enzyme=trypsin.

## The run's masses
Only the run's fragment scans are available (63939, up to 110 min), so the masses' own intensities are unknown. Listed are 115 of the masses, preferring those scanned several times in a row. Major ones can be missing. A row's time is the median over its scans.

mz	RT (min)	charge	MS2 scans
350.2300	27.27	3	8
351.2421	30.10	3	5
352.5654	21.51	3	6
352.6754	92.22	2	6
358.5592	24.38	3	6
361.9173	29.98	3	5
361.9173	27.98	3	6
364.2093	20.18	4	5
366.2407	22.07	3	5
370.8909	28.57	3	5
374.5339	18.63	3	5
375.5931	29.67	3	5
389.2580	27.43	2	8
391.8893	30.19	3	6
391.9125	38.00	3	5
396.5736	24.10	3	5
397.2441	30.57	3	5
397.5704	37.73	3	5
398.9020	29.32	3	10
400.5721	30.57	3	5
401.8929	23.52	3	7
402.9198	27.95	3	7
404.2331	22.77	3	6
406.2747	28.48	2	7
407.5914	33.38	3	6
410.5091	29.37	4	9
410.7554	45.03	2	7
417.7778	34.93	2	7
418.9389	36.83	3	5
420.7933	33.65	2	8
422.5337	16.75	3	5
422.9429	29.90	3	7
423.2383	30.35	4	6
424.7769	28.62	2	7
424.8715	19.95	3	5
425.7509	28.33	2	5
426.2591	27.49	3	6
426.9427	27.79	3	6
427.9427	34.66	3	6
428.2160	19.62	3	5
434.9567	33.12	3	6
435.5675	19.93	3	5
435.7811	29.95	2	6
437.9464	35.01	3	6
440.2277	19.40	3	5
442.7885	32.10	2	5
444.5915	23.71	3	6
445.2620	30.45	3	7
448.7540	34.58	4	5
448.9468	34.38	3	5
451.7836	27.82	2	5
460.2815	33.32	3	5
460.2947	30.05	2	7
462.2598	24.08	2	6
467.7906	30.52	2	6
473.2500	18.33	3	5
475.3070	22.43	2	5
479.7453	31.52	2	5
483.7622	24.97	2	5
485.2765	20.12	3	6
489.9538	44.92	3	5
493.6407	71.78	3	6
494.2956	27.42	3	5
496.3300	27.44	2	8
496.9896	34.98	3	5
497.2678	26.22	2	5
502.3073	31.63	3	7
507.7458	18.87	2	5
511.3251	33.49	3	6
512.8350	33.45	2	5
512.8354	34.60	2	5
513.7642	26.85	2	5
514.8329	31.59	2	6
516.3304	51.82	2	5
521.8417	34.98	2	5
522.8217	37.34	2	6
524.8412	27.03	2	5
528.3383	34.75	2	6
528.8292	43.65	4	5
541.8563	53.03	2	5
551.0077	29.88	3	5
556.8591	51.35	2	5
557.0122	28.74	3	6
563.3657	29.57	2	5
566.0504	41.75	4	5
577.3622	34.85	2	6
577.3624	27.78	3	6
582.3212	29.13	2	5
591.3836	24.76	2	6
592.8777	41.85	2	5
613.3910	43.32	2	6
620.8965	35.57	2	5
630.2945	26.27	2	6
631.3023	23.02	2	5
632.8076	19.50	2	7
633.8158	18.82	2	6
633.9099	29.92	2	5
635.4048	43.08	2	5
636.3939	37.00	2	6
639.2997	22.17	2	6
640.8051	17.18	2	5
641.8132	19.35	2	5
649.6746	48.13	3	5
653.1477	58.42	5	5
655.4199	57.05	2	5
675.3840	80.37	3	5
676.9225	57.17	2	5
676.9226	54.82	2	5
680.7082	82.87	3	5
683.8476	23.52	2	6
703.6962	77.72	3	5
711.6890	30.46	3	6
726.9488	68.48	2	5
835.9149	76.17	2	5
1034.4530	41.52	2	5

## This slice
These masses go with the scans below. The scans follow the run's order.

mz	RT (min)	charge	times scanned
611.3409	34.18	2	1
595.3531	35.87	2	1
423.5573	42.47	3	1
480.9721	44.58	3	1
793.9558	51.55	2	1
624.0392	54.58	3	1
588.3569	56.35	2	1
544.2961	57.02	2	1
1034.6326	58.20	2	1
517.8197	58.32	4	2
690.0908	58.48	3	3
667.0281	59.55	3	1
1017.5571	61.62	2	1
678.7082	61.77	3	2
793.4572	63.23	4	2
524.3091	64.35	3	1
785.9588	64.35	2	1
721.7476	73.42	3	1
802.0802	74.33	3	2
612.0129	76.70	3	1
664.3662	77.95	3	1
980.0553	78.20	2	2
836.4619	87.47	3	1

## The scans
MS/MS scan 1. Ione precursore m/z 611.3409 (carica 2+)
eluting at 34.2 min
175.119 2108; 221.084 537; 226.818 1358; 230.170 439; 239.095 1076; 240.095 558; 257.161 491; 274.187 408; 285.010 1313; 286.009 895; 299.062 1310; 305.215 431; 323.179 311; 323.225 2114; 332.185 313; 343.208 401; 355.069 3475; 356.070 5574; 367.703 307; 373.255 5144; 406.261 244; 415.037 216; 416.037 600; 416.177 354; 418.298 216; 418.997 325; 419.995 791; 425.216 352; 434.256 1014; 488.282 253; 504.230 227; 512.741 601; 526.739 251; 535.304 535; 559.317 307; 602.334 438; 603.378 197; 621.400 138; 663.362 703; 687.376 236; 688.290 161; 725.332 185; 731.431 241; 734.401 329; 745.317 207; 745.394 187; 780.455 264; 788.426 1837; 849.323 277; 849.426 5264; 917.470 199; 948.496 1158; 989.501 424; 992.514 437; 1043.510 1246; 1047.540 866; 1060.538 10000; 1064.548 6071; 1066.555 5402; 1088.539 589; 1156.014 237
Peak identities:
849.43,b5
373.26,y3
175.12,y1
788.43,y7
948.50,b6
434.26,b1
663.36,b3
535.30,b2
257.16,y2-NH3
602.33,precursor-H2O²⁺
305.22,tag ion
274.19,y2
416.18,int. TQAD
734.40,b4
559.32,y5
488.28,y4
406.26,a1
687.38,y6
Match: (+304.21)-ETQADVVR, probability 0.99

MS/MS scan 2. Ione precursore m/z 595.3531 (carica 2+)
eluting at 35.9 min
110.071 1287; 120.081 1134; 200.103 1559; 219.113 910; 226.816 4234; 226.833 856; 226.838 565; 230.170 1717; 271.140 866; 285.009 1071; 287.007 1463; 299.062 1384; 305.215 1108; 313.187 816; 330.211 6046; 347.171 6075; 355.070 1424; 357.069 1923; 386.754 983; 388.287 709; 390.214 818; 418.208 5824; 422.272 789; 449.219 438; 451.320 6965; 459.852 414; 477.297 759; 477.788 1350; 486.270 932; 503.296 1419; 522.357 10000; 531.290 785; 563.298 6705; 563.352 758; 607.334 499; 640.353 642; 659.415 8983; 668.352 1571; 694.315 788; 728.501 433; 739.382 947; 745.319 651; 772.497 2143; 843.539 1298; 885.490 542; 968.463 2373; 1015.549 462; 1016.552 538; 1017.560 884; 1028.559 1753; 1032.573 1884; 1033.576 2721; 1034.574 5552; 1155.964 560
Peak identities:
522.36,y2
659.42,y3
451.32,y1
347.17,b3
418.21,b4
772.50,y4
668.35,b6
200.10,int. AQ
503.30,a5
477.79,y6-NH3²⁺
843.54,y5
110.07,Imm-H
120.08,Imm-F
305.22,tag ion
386.75,y4²⁺
739.38,b7
219.11,b2
271.14,int. AQA
390.21,a4
313.19,int. QAI
422.27,y5²⁺
531.29,b5
640.35,a6
Match: FAQAIHAK(+304.21), probability 0.99

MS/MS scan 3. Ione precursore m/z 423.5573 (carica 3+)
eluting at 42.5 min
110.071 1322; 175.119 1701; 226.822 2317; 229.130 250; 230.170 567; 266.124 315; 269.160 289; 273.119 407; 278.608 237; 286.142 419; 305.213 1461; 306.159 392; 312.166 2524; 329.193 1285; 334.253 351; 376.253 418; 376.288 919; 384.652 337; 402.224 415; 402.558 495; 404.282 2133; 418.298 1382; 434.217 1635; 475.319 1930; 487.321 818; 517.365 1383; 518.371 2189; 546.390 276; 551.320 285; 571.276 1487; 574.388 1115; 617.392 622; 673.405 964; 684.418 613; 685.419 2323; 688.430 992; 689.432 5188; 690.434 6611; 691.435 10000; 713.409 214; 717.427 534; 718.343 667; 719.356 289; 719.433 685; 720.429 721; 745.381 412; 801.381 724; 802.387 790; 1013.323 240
Peak identities:
404.28,b1
175.12,y1
434.22,y3
571.28,y4
305.21,tag ion
110.07,Imm-H
376.29,a1
487.32,b2-CH4SO
801.38,y6-CH4SO
718.34,y5
402.56,precursor-CH4SO³⁺ iso1
286.14,y4²⁺
402.22,precursor-CH4SO³⁺
306.16,y2
551.32,b2
Match: (+304.21)-VM(+15.99)FHQMR, probability 0.99

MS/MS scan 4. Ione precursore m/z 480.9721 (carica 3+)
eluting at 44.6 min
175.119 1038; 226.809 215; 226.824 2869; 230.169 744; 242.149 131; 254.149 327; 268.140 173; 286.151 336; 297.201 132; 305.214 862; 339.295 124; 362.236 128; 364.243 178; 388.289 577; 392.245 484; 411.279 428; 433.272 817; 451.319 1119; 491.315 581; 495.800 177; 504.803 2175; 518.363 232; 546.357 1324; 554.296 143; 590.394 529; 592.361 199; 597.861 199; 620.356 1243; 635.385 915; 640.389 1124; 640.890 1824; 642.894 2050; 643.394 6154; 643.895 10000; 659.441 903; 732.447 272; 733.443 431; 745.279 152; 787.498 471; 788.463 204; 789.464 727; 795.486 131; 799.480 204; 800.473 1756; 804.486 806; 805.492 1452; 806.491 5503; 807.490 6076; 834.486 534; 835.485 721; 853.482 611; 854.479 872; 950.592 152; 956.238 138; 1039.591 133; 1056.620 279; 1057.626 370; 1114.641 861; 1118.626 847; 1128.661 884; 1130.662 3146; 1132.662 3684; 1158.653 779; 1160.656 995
Peak identities:
806.49,a5
620.36,b3
451.32,y1
305.21,tag ion
491.32,b2
834.49,b5
590.39,y2-NH3
392.25,b1
733.44,b4
411.28,y4²⁺
592.36,a3
495.80,b6²⁺
950.59,y5
Match: (+304.21)-SVELTRK(+304.21), probability 0.90

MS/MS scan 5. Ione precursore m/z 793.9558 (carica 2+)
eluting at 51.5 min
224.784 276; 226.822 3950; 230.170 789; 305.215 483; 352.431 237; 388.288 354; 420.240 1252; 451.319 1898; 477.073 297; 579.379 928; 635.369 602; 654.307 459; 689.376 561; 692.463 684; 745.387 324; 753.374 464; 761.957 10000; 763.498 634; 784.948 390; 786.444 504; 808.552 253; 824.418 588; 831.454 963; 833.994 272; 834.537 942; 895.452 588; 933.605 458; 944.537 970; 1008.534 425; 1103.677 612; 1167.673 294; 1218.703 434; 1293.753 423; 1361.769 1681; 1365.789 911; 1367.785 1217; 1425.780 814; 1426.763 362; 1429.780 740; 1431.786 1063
Peak identities:
761.96,precursor-CH4SO²⁺
451.32,y1
420.24,b1
944.54,b7-CH4SO
831.45,b6-CH4SO
834.54,y5
579.38,y2
692.46,y3
763.50,y4
1103.68,y8-CH4SO
824.42,b5
895.45,b6
689.38,b4-CH4SO
305.22,tag ion
753.37,b4
654.31,b3
933.61,y6
1008.53,b7
784.95,precursor-H2O²⁺
1167.67,y8
Match: (+304.21)-DSM(+15.99)VAALQK(+304.21), probability 0.99

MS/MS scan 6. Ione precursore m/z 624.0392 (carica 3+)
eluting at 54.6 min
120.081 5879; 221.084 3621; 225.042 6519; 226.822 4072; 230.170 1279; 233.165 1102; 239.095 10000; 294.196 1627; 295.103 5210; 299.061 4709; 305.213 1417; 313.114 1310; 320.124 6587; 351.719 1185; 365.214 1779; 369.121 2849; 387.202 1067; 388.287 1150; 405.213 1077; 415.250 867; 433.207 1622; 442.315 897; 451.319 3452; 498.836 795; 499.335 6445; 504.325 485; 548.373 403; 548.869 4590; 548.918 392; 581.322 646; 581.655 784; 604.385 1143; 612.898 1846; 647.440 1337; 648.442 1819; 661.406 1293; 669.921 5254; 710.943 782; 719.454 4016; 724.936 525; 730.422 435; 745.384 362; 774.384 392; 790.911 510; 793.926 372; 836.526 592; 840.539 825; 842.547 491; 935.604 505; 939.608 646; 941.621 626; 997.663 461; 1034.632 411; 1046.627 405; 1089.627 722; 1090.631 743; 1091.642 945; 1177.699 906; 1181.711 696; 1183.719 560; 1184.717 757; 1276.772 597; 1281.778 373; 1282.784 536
Peak identities:
320.12,b3
499.34,y3²⁺
120.08,Imm-F
669.92,y6²⁺
548.87,y4²⁺
719.45,y7²⁺
451.32,y1
612.90,y5²⁺
433.21,b4
305.21,tag ion
661.41,y6-NH3²⁺
604.39,y5-NH3²⁺
405.21,a4
442.32,y2²⁺
710.94,y7-NH3²⁺
997.66,y3
774.38,b7
Match: GDFIVNQVNK(+304.21)K(+304.21), probability 0.99

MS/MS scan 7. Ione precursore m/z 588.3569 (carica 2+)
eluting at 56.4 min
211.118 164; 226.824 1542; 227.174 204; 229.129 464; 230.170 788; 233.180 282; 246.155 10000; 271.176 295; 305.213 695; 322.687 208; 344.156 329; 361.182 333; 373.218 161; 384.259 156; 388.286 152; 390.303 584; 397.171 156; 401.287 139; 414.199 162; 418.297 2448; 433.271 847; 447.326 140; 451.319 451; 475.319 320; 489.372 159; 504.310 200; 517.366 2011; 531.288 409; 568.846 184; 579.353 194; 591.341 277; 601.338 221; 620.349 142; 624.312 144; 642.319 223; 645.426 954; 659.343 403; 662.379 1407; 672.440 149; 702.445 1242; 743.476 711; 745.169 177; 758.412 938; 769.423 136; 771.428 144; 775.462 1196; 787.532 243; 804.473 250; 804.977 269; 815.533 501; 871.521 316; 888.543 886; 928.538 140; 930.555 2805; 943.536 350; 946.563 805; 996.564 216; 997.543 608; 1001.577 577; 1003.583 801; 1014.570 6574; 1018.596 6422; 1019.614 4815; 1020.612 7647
Peak identities:
246.16,y2
930.56,b6
418.30,b1
517.37,b2
702.45,b4
645.43,b3
758.41,y7
305.21,tag ion
390.30,a1
815.53,b5
229.13,y2-NH3
531.29,y5
659.34,y6
361.18,y3
344.16,y3-NH3
787.53,a5
642.32,y6-NH3
579.35,precursor-H2O²⁺
414.20,int. QGLD
489.37,a2
Match: (+304.21)-LVQGLDAR, probability 0.99

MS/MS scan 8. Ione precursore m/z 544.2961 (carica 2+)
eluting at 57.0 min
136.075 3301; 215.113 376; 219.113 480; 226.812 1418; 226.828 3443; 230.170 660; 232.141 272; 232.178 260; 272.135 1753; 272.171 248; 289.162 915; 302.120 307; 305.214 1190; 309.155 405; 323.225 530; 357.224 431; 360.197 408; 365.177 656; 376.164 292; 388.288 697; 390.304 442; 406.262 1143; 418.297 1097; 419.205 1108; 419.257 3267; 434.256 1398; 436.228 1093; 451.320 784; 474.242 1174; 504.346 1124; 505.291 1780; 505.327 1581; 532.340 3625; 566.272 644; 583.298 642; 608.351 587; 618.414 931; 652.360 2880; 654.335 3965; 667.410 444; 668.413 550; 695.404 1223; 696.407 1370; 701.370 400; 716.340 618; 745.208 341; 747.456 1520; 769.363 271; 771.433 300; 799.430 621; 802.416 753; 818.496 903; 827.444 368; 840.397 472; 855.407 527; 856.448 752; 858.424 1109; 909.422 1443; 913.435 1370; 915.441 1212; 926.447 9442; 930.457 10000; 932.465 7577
Peak identities:
654.34,y6
652.36,b3
505.29,b2
272.14,y3-NH3
434.26,b1
305.21,tag ion
406.26,a1
419.21,y4-NH3
436.23,y4
289.16,y3
856.45,b5
566.27,y5-NH3
583.30,y5
799.43,b4
215.11,y2-NH3
771.43,a4
232.14,y2
Match: (+304.21)-EAFFGGR, probability 0.99
Probably mixed in: (+304.21)-NLYMTNINANR, 3+, precursor 543.29. Ions: y3 360.20, y4 474.24, b2 532.34, b3 695.40, y6 701.37, y7 802.42

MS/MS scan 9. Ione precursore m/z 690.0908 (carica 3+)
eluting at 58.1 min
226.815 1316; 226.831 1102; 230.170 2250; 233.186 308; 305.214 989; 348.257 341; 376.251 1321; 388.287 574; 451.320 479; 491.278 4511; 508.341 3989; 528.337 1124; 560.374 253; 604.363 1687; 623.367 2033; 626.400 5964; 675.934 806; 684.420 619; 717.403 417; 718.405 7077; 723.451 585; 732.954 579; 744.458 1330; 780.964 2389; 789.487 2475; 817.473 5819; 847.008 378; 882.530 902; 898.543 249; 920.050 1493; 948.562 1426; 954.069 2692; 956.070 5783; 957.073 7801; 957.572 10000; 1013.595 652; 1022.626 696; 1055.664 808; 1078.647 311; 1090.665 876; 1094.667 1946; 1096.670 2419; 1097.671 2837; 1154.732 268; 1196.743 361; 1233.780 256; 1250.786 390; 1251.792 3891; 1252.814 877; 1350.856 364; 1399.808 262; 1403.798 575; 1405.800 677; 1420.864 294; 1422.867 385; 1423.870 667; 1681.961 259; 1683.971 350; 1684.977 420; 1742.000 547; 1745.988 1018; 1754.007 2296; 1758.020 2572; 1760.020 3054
Peak identities:
718.41,b4
626.40,y6²⁺
817.47,b5
491.28,b2
508.34,y2
1251.79,y6
780.96,b9²⁺
623.37,y3
604.36,b3
744.46,int. PVK(+304.21)D
376.25,b1
528.34,y4²⁺
305.21,tag ion
1055.66,y4
675.93,y7²⁺
1013.60,b7
684.42,precursor-NH3³⁺
723.45,b8²⁺
732.95,y8²⁺
451.32,y1
847.01,y10²⁺
1350.86,y7
348.26,a1
1154.73,y5
1233.78,y6-H2O
Match: (+304.21)-ADLNVPVK(+304.21)DGK(+304.21), probability 0.99

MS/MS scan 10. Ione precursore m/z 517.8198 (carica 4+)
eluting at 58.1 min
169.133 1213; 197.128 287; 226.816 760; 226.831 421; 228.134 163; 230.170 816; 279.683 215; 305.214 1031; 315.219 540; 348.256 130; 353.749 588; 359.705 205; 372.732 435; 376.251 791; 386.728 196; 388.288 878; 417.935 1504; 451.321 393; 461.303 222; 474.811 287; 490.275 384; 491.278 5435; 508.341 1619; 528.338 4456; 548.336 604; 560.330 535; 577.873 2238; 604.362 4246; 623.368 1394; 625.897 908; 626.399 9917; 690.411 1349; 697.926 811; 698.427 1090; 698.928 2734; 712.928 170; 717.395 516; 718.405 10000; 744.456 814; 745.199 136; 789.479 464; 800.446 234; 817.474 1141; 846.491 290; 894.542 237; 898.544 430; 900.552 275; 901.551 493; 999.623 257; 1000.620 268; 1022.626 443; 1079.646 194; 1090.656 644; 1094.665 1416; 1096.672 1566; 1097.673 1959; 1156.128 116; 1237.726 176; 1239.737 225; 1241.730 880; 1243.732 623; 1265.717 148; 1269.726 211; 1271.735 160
Same neutral mass as scan 9, in a different charge state and at about the same time. Recurring here: that scan's b3, b4, b5, y1, y2, y3, y4²⁺ and y6²⁺.
Peak identities:
718.41,b4
626.40,y6²⁺
491.28,b2
528.34,y4²⁺
604.36,b3
577.87,y5²⁺
508.34,y2
417.94,y6³⁺
623.37,y3
690.41,a4
169.13,int. VP-CO
817.47,b5
305.21,tag ion
744.46,int. PVK(+304.21)D
376.25,b1
548.34,int. K(+304.21)D
789.48,a5
451.32,y1
197.13,int. VP
800.45,b5-NH3
228.13,int. LN
348.26,a1
Match: (+304.21)-ADLNVPVK(+304.21)DGK(+304.21), probability 0.99

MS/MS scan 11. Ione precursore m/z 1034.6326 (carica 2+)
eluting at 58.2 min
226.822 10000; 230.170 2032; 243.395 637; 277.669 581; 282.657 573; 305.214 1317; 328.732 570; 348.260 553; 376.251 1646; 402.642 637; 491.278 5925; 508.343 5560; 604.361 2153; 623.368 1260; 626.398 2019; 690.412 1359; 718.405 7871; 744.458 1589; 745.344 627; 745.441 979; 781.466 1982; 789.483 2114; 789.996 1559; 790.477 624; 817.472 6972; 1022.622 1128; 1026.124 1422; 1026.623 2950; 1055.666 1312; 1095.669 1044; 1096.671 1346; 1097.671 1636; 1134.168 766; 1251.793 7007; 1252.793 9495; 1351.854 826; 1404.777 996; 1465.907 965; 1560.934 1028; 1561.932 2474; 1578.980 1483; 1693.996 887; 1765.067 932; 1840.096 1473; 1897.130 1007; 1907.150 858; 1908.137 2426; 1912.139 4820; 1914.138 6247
Same neutral mass as scan 9, at another charge and at about the same time. Shared peaks include that scan's b3, b4, b5, y2, y3, y4, y6 and y6²⁺.
Peak identities:
1252.79,y6 iso1
718.41,b4
1251.79,y6
817.47,b5
491.28,b2
508.34,y2
1026.62,precursor-NH3²⁺ iso1
604.36,b3
789.48,a5
626.40,y6²⁺
376.25,b1
744.46,int. PVK(+304.21)D
1026.12,precursor-NH3²⁺
690.41,a4
305.21,tag ion
1055.67,y4
623.37,y3
1560.93,b9
348.26,a1
Match: (+304.21)-ADLNVPVK(+304.21)DGK(+304.21), probability 0.99

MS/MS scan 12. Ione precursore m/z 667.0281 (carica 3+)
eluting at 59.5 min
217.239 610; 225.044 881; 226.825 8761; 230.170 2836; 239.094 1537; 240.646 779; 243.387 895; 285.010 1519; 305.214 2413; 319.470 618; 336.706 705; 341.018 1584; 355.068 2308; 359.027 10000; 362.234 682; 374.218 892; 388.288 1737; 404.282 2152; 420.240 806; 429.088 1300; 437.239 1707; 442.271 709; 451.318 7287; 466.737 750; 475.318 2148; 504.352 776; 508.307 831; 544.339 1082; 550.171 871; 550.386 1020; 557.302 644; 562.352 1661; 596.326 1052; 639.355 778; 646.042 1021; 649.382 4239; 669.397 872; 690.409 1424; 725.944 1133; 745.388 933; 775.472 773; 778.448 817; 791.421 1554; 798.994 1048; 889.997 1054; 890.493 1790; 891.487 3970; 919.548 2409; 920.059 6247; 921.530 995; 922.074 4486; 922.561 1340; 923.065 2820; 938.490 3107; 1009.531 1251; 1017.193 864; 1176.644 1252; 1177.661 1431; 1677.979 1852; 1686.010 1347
Peak identities:
451.32,y1
891.49,b7
938.49,y5
305.21,tag ion
475.32,b2
562.35,b3
791.42,y4
690.41,b4
1009.53,y6
544.34,b3-H2O
362.23,b1
Match: (+304.21)-GLSQGSGVAFD(-18.01)NEK(+304.21), probability 0.50; else (+304.21)-GLSQGSGVAFDNE(-18.01)K(+304.21), probability 0.40
These differ only in where the modification sits.

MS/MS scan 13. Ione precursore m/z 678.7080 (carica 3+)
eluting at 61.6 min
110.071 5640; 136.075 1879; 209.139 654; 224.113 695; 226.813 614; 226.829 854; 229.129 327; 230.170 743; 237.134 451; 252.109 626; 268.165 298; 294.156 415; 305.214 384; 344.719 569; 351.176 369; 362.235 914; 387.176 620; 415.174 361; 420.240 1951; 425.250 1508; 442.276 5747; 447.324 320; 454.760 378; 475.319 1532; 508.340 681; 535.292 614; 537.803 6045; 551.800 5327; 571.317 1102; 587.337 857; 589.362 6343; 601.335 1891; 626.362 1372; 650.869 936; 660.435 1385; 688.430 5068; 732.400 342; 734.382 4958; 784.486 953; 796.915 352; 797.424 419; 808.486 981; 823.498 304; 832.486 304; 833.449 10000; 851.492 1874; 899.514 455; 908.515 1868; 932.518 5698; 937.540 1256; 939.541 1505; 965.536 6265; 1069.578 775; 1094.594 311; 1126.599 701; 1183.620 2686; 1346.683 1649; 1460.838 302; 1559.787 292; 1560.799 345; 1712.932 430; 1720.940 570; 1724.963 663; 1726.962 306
Peak identities:
833.45,y7
589.36,b3
965.54,b7
442.28,y4
932.52,y8
110.07,Imm-H
551.80,b8²⁺
688.43,b4
734.38,y6
1183.62,y11
601.34,b9²⁺
136.08,Imm-Y
851.49,b5
908.52,b6
1346.68,y12
475.32,b2
425.25,y4-NH3
660.44,a4
937.54,a7
571.32,y5
650.87,b10²⁺
362.24,b1
1069.58,y9
1126.60,y10
209.14,int. HV-CO
252.11,int. GGH
535.29,y9²⁺
237.13,int. HV
797.42,b12²⁺ iso1
294.16,int. GHV
305.21,tag ion
351.18,int. GGHV
415.17,int. YGGH
796.92,b12²⁺
1560.80,y14 iso1
732.40,b11²⁺
229.13,y2-NH3
447.32,a2
823.50,a5
268.17,int. PVA
1559.79,y14
Match: (+304.21)-GLNVYGGHVVYEPVAR, probability 0.99

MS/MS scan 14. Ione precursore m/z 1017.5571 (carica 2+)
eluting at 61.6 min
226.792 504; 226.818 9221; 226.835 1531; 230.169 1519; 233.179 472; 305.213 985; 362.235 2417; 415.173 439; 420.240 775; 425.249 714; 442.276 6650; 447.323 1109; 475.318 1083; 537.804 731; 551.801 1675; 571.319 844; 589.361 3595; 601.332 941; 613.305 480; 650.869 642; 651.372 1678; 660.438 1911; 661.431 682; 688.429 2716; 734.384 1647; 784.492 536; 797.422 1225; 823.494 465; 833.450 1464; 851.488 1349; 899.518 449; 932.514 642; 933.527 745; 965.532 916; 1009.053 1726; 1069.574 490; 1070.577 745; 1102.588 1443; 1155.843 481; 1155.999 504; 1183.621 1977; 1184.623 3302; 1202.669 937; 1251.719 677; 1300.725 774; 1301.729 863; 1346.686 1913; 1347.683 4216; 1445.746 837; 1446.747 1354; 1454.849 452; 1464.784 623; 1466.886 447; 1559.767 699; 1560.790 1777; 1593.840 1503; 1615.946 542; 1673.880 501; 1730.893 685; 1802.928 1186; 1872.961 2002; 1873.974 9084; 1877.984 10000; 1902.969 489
Same neutral mass as scan 13, at another charge and at about the same time. Recurring here: that scan's y4, y5, y6, y7, y8, y9, y11 and y12.
Peak identities:
442.28,y4
589.36,b3
1184.62,b9-NH3
688.43,b4
362.24,b1
1183.62,y11
1346.69,y12
660.44,a4
1009.05,precursor-NH3²⁺
551.80,b8²⁺
734.38,y6
833.45,y7
1102.59,b8
1446.75,b11-NH3
851.49,b5
447.32,a2
475.32,b2
305.21,tag ion
601.33,b9²⁺
965.53,b7
1301.73,b10 iso1
571.32,y5
1445.75,y13
1300.73,b10
425.25,y4-NH3
650.87,b10²⁺
932.51,y8
1069.57,y9
823.49,a5
415.17,int. YGGH
Match: (+304.21)-GLNVYGGHVVYEPVAR, probability 0.99

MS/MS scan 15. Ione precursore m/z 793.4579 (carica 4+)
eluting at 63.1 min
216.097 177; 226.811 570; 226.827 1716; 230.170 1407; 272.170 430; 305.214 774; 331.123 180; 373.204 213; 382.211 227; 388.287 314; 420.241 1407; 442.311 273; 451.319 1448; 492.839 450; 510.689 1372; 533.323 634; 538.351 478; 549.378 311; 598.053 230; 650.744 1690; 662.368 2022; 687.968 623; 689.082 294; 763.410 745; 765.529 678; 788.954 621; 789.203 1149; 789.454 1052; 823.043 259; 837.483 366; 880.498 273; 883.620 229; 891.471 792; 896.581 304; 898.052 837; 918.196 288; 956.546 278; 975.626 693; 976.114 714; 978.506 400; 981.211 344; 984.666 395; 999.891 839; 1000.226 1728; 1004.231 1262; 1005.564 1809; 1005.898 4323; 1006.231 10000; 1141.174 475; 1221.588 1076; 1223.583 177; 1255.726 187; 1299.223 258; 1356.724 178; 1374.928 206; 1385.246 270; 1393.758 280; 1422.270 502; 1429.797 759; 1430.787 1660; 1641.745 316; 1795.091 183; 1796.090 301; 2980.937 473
Peak identities:
662.37,b3
650.74,y9³⁺
451.32,y1
420.24,b1
510.69,y5³⁺
789.20,precursor-NH3⁴⁺
1221.59,b8
789.45,precursor-NH3⁴⁺ iso1
891.47,b5
305.21,tag ion
763.41,b4
765.53,y5²⁺
533.32,b2
788.95,precursor-H2O⁴⁺
492.84,y3²⁺
978.51,b6
984.67,y3
1641.75,b12
549.38,y4²⁺
896.58,y7²⁺
689.08,y10³⁺
442.31,y2²⁺
823.04,y6²⁺
598.05,y7³⁺
883.62,y2
331.12,int. SQD
Match: (+304.21)-DLETQSQDGTFDK(+304.21)LTK(+304.21)K(+304.21), probability 0.99

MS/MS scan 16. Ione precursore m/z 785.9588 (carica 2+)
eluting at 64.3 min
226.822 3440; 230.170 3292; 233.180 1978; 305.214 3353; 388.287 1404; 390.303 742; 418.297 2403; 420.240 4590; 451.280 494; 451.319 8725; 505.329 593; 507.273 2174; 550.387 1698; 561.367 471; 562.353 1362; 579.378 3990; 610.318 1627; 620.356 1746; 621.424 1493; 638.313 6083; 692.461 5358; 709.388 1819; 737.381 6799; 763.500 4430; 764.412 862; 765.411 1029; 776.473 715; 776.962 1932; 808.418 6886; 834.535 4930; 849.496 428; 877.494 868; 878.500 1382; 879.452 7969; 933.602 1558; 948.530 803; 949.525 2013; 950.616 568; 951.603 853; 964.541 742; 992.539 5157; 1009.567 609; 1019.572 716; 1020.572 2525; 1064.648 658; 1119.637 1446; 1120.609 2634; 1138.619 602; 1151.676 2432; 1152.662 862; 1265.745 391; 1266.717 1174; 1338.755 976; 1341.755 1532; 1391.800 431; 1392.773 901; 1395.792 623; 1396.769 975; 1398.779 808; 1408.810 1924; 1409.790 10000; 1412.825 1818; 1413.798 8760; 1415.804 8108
Relative to scan 5, the neutral mass is about 15.99 Da lighter. Shared peaks include that scan's b1, y1, y2, y3, y4, y5 and y6. Moved by the same mass: scan 5's b3 to 638.31, b4 to 737.38, b5 to 808.42, b6 to 879.45, b7 to 992.54.
Peak identities:
451.32,y1
879.45,b6
808.42,b5
737.38,b4
638.31,b3
692.46,y3
992.54,b7
834.54,y5
420.24,b1
763.50,y4
579.38,y2
305.21,tag ion
1151.68,y8
507.27,b2
709.39,a4
610.32,a3
933.60,y6
562.35,y2-NH3
964.54,a7
1064.65,y7
561.37,y2-H2O
Match: (+304.21)-DSMVAALQK(+304.21), probability 0.99
Probably mixed in: (+304.21)-LSDSGLAAVK(+304.21), 2+, precursor 784.98. Ions: b2 505.33, y2 550.39, b3 620.36, y3 621.42, b5 764.41, b6 877.49, b7 948.53, b8 1019.57

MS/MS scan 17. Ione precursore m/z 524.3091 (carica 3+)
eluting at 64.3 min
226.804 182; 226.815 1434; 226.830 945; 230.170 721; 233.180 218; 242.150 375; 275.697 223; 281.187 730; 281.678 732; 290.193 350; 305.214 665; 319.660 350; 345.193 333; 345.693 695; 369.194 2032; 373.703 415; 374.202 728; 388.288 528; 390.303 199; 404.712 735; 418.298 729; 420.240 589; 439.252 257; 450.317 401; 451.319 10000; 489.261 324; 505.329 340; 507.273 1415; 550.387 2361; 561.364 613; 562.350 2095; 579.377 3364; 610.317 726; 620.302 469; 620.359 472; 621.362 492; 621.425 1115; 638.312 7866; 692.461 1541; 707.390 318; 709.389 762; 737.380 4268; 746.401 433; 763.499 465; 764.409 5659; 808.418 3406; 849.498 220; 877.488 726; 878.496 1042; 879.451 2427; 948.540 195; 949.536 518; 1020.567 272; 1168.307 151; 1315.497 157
Same neutral mass as scan 16, at another charge and at about the same time. Recurring here: scan 16's b3, b4, b5, b6, y1, y2, y3 and y4.
Peak identities:
451.32,y1
638.31,b3
737.38,b4
808.42,b5
579.38,y2
879.45,b6
562.35,y2-NH3
692.46,y3
507.27,b2
709.39,a4
281.68,y2-NH3²⁺
610.32,a3
305.21,tag ion
561.36,y2-H2O
420.24,b1
620.30,b3-H2O
763.50,y4
242.15,int. LQ
290.19,y2²⁺
489.26,b2-H2O
Match: (+304.21)-DSMVAALQK(+304.21), probability 0.99

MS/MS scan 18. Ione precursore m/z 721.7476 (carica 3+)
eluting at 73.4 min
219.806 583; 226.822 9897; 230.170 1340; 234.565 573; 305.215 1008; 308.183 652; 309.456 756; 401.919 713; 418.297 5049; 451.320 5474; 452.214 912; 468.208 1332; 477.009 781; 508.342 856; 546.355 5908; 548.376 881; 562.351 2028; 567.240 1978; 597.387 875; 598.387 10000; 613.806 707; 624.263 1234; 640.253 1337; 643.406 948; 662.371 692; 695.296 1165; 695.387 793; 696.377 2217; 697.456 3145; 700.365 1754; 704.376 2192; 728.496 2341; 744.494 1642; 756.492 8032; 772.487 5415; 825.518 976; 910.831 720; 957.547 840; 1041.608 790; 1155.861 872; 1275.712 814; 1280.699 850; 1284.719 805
Peak identities:
598.39,y2
756.49,b4
546.36,b2
451.32,y1
418.30,b1
697.46,y3
728.50,a4
704.38,y10²⁺
567.24,int. PPQED
624.26,int. PPQEDG
305.22,tag ion
643.41,b3
452.21,int. PPQE
Match: (+304.21)-LQPLPPQEDGSVFK(+304.21), probability 0.99

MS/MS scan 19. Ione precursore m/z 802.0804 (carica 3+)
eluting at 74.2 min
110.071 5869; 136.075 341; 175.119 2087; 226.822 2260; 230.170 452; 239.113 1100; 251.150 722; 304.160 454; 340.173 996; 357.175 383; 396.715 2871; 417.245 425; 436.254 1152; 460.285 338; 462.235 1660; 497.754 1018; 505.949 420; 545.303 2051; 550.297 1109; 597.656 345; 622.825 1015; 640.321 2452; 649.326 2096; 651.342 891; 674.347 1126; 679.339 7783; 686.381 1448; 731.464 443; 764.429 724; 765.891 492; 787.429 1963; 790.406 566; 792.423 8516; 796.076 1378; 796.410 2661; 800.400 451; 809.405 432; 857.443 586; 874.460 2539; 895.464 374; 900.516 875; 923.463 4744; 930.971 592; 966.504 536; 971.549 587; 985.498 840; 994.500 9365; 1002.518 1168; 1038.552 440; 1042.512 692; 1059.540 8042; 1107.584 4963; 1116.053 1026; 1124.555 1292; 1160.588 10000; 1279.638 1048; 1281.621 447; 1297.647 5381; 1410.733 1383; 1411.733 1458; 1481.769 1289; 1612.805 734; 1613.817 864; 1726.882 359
Peak identities:
1160.59,y10
994.50,b6
792.42,b4
1059.54,y9
679.34,b3
110.07,Imm-H
1297.65,y11
1107.58,b7
923.46,b5
796.41,precursor-NH3³⁺
874.46,y7
640.32,y11-H2O²⁺
649.33,y11²⁺
175.12,y1
545.30,y4
787.43,y6
1411.73,y12 iso1
1410.73,y12
796.08,precursor-H2O³⁺
1481.77,y13
1002.52,y8
436.25,b1
674.35,y5
550.30,b2
239.11,int. HT
1279.64,y11-H2O
622.83,b8²⁺
651.34,a3
1613.82,y14 iso1
985.50,y8-NH3
1612.81,y14
764.43,a4
251.15,int. LH
1042.51,y9-NH3
966.50,a6
765.89,b11²⁺
304.16,y2
800.40,b12-H2O²⁺
809.41,b12²⁺
417.25,y3
357.18,int. NEL
895.46,a5
Match: (+304.21)-MNELMALHTGQSLEQIER, probability 0.99

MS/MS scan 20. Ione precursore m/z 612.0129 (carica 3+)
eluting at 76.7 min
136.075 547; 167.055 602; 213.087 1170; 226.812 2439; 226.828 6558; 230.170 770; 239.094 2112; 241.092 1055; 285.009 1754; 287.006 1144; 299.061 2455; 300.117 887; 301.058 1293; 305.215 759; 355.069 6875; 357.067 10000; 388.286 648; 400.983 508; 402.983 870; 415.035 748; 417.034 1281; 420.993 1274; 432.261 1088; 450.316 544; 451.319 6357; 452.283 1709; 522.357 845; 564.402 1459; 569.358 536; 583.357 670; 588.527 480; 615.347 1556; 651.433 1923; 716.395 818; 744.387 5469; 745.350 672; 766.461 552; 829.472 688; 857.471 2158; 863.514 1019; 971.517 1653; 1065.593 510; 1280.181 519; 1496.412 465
Peak identities:
451.32,y1
744.39,b3
857.47,b4
651.43,y3
452.28,b1
971.52,b5
615.35,b2
564.40,y2
432.26,y5²⁺
863.51,y5
300.12,int. PDS
716.40,a3
305.22,tag ion
829.47,a4
766.46,y4
136.08,Imm-Y
Match: (+304.21)-FYEINPDSIK(+304.21), probability 0.99

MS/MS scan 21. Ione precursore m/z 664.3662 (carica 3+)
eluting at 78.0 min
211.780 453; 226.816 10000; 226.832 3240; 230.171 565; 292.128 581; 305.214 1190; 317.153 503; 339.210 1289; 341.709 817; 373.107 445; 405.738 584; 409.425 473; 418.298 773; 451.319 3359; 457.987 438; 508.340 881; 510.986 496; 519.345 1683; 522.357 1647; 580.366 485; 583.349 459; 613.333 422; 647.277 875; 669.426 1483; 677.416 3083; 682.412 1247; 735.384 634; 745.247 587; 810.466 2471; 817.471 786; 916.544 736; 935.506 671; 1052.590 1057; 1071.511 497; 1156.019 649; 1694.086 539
Peak identities:
451.32,y1
677.42,y3
810.47,b4
519.35,b2
339.21,y3²⁺
682.41,b3
305.21,tag ion
1052.59,b6
580.37,y2
Match: (+304.21)-TIYQIEMMPEK(+304.21), probability 0.99

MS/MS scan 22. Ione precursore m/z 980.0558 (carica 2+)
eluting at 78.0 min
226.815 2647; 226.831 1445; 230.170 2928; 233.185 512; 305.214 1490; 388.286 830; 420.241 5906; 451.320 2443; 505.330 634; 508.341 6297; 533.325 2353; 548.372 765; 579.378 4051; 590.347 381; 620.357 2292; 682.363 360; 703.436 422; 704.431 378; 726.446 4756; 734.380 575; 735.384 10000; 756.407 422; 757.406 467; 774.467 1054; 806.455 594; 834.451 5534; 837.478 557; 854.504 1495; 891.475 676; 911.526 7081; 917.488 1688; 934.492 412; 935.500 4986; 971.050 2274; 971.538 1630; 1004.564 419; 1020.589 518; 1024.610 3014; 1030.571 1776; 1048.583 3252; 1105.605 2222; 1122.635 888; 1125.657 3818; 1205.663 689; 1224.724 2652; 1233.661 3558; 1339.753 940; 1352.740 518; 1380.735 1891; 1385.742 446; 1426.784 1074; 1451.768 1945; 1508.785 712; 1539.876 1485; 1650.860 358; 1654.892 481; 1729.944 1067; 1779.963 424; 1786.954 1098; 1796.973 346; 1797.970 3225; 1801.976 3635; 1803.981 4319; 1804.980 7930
Peak identities:
735.38,b4
911.53,y6
508.34,y2
420.24,b1
834.45,b5
935.50,b6
726.45,y4
579.38,y3
1125.66,y8
1233.66,b9
1048.58,b7
1024.61,y7
1224.72,y9
451.32,y1
533.33,b2
620.36,b3
971.05,precursor-H2O²⁺
1105.61,b8
1451.77,b11
1380.74,b10
1030.57,b7-H2O
917.49,b6-H2O
971.54,precursor-NH3²⁺
854.50,y5
305.21,tag ion
1539.88,y12
1426.78,y11
1339.75,y10
1508.79,b12
1205.66,a9
505.33,a2
806.46,a5
837.48,y5-NH3
1352.74,a10
1020.59,a7
Match: (+304.21)-DLSDVTLGQFAGK(+304.21), probability 0.99

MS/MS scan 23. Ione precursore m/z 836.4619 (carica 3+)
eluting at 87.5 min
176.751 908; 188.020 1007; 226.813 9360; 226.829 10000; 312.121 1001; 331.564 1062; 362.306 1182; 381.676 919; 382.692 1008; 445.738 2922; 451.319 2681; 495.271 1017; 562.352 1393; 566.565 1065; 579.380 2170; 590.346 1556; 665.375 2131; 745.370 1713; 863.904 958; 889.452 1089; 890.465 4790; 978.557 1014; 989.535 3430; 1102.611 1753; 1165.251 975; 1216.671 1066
Peak identities:
890.47,b5
989.54,b6
451.32,y1
579.38,y2
1102.61,b7
590.35,b3
562.35,a3
1216.67,b8
978.56,y6
Match: (+304.21)-DLGWNVINLAEGNDLQK(+304.21), probability 0.99

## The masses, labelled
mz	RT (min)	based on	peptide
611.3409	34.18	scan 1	(+304.21)-ETQADVVR
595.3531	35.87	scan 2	FAQAIHAK(+304.21)
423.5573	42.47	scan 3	(+304.21)-VM(+15.99)FHQMR
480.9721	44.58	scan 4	(+304.21)-SVELTRK(+304.21)
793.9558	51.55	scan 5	(+304.21)-DSM(+15.99)VAALQK(+304.21)
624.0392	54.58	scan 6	GDFIVNQVNK(+304.21)K(+304.21)
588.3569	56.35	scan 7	(+304.21)-LVQGLDAR
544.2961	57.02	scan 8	(+304.21)-EAFFGGR
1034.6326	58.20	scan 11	(+304.21)-ADLNVPVK(+304.21)DGK(+304.21)
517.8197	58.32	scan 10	(+304.21)-ADLNVPVK(+304.21)DGK(+304.21)
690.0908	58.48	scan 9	(+304.21)-ADLNVPVK(+304.21)DGK(+304.21)
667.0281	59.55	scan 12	(+304.21)-GLSQGSGVAFD(-18.01)NEK(+304.21) (site uncertain)
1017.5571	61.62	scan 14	(+304.21)-GLNVYGGHVVYEPVAR
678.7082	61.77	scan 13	(+304.21)-GLNVYGGHVVYEPVAR
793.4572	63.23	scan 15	(+304.21)-DLETQSQDGTFDK(+304.21)LTK(+304.21)K(+304.21)
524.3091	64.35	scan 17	(+304.21)-DSMVAALQK(+304.21)
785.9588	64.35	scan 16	(+304.21)-DSMVAALQK(+304.21)
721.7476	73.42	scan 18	(+304.21)-LQPLPPQEDGSVFK(+304.21)
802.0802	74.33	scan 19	(+304.21)-MNELMALHTGQSLEQIER
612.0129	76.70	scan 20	(+304.21)-FYEINPDSIK(+304.21)
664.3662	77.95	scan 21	(+304.21)-TIYQIEMMPEK(+304.21)
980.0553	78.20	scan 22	(+304.21)-DLSDVTLGQFAGK(+304.21)
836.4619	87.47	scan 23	(+304.21)-DLGWNVINLAEGNDLQK(+304.21)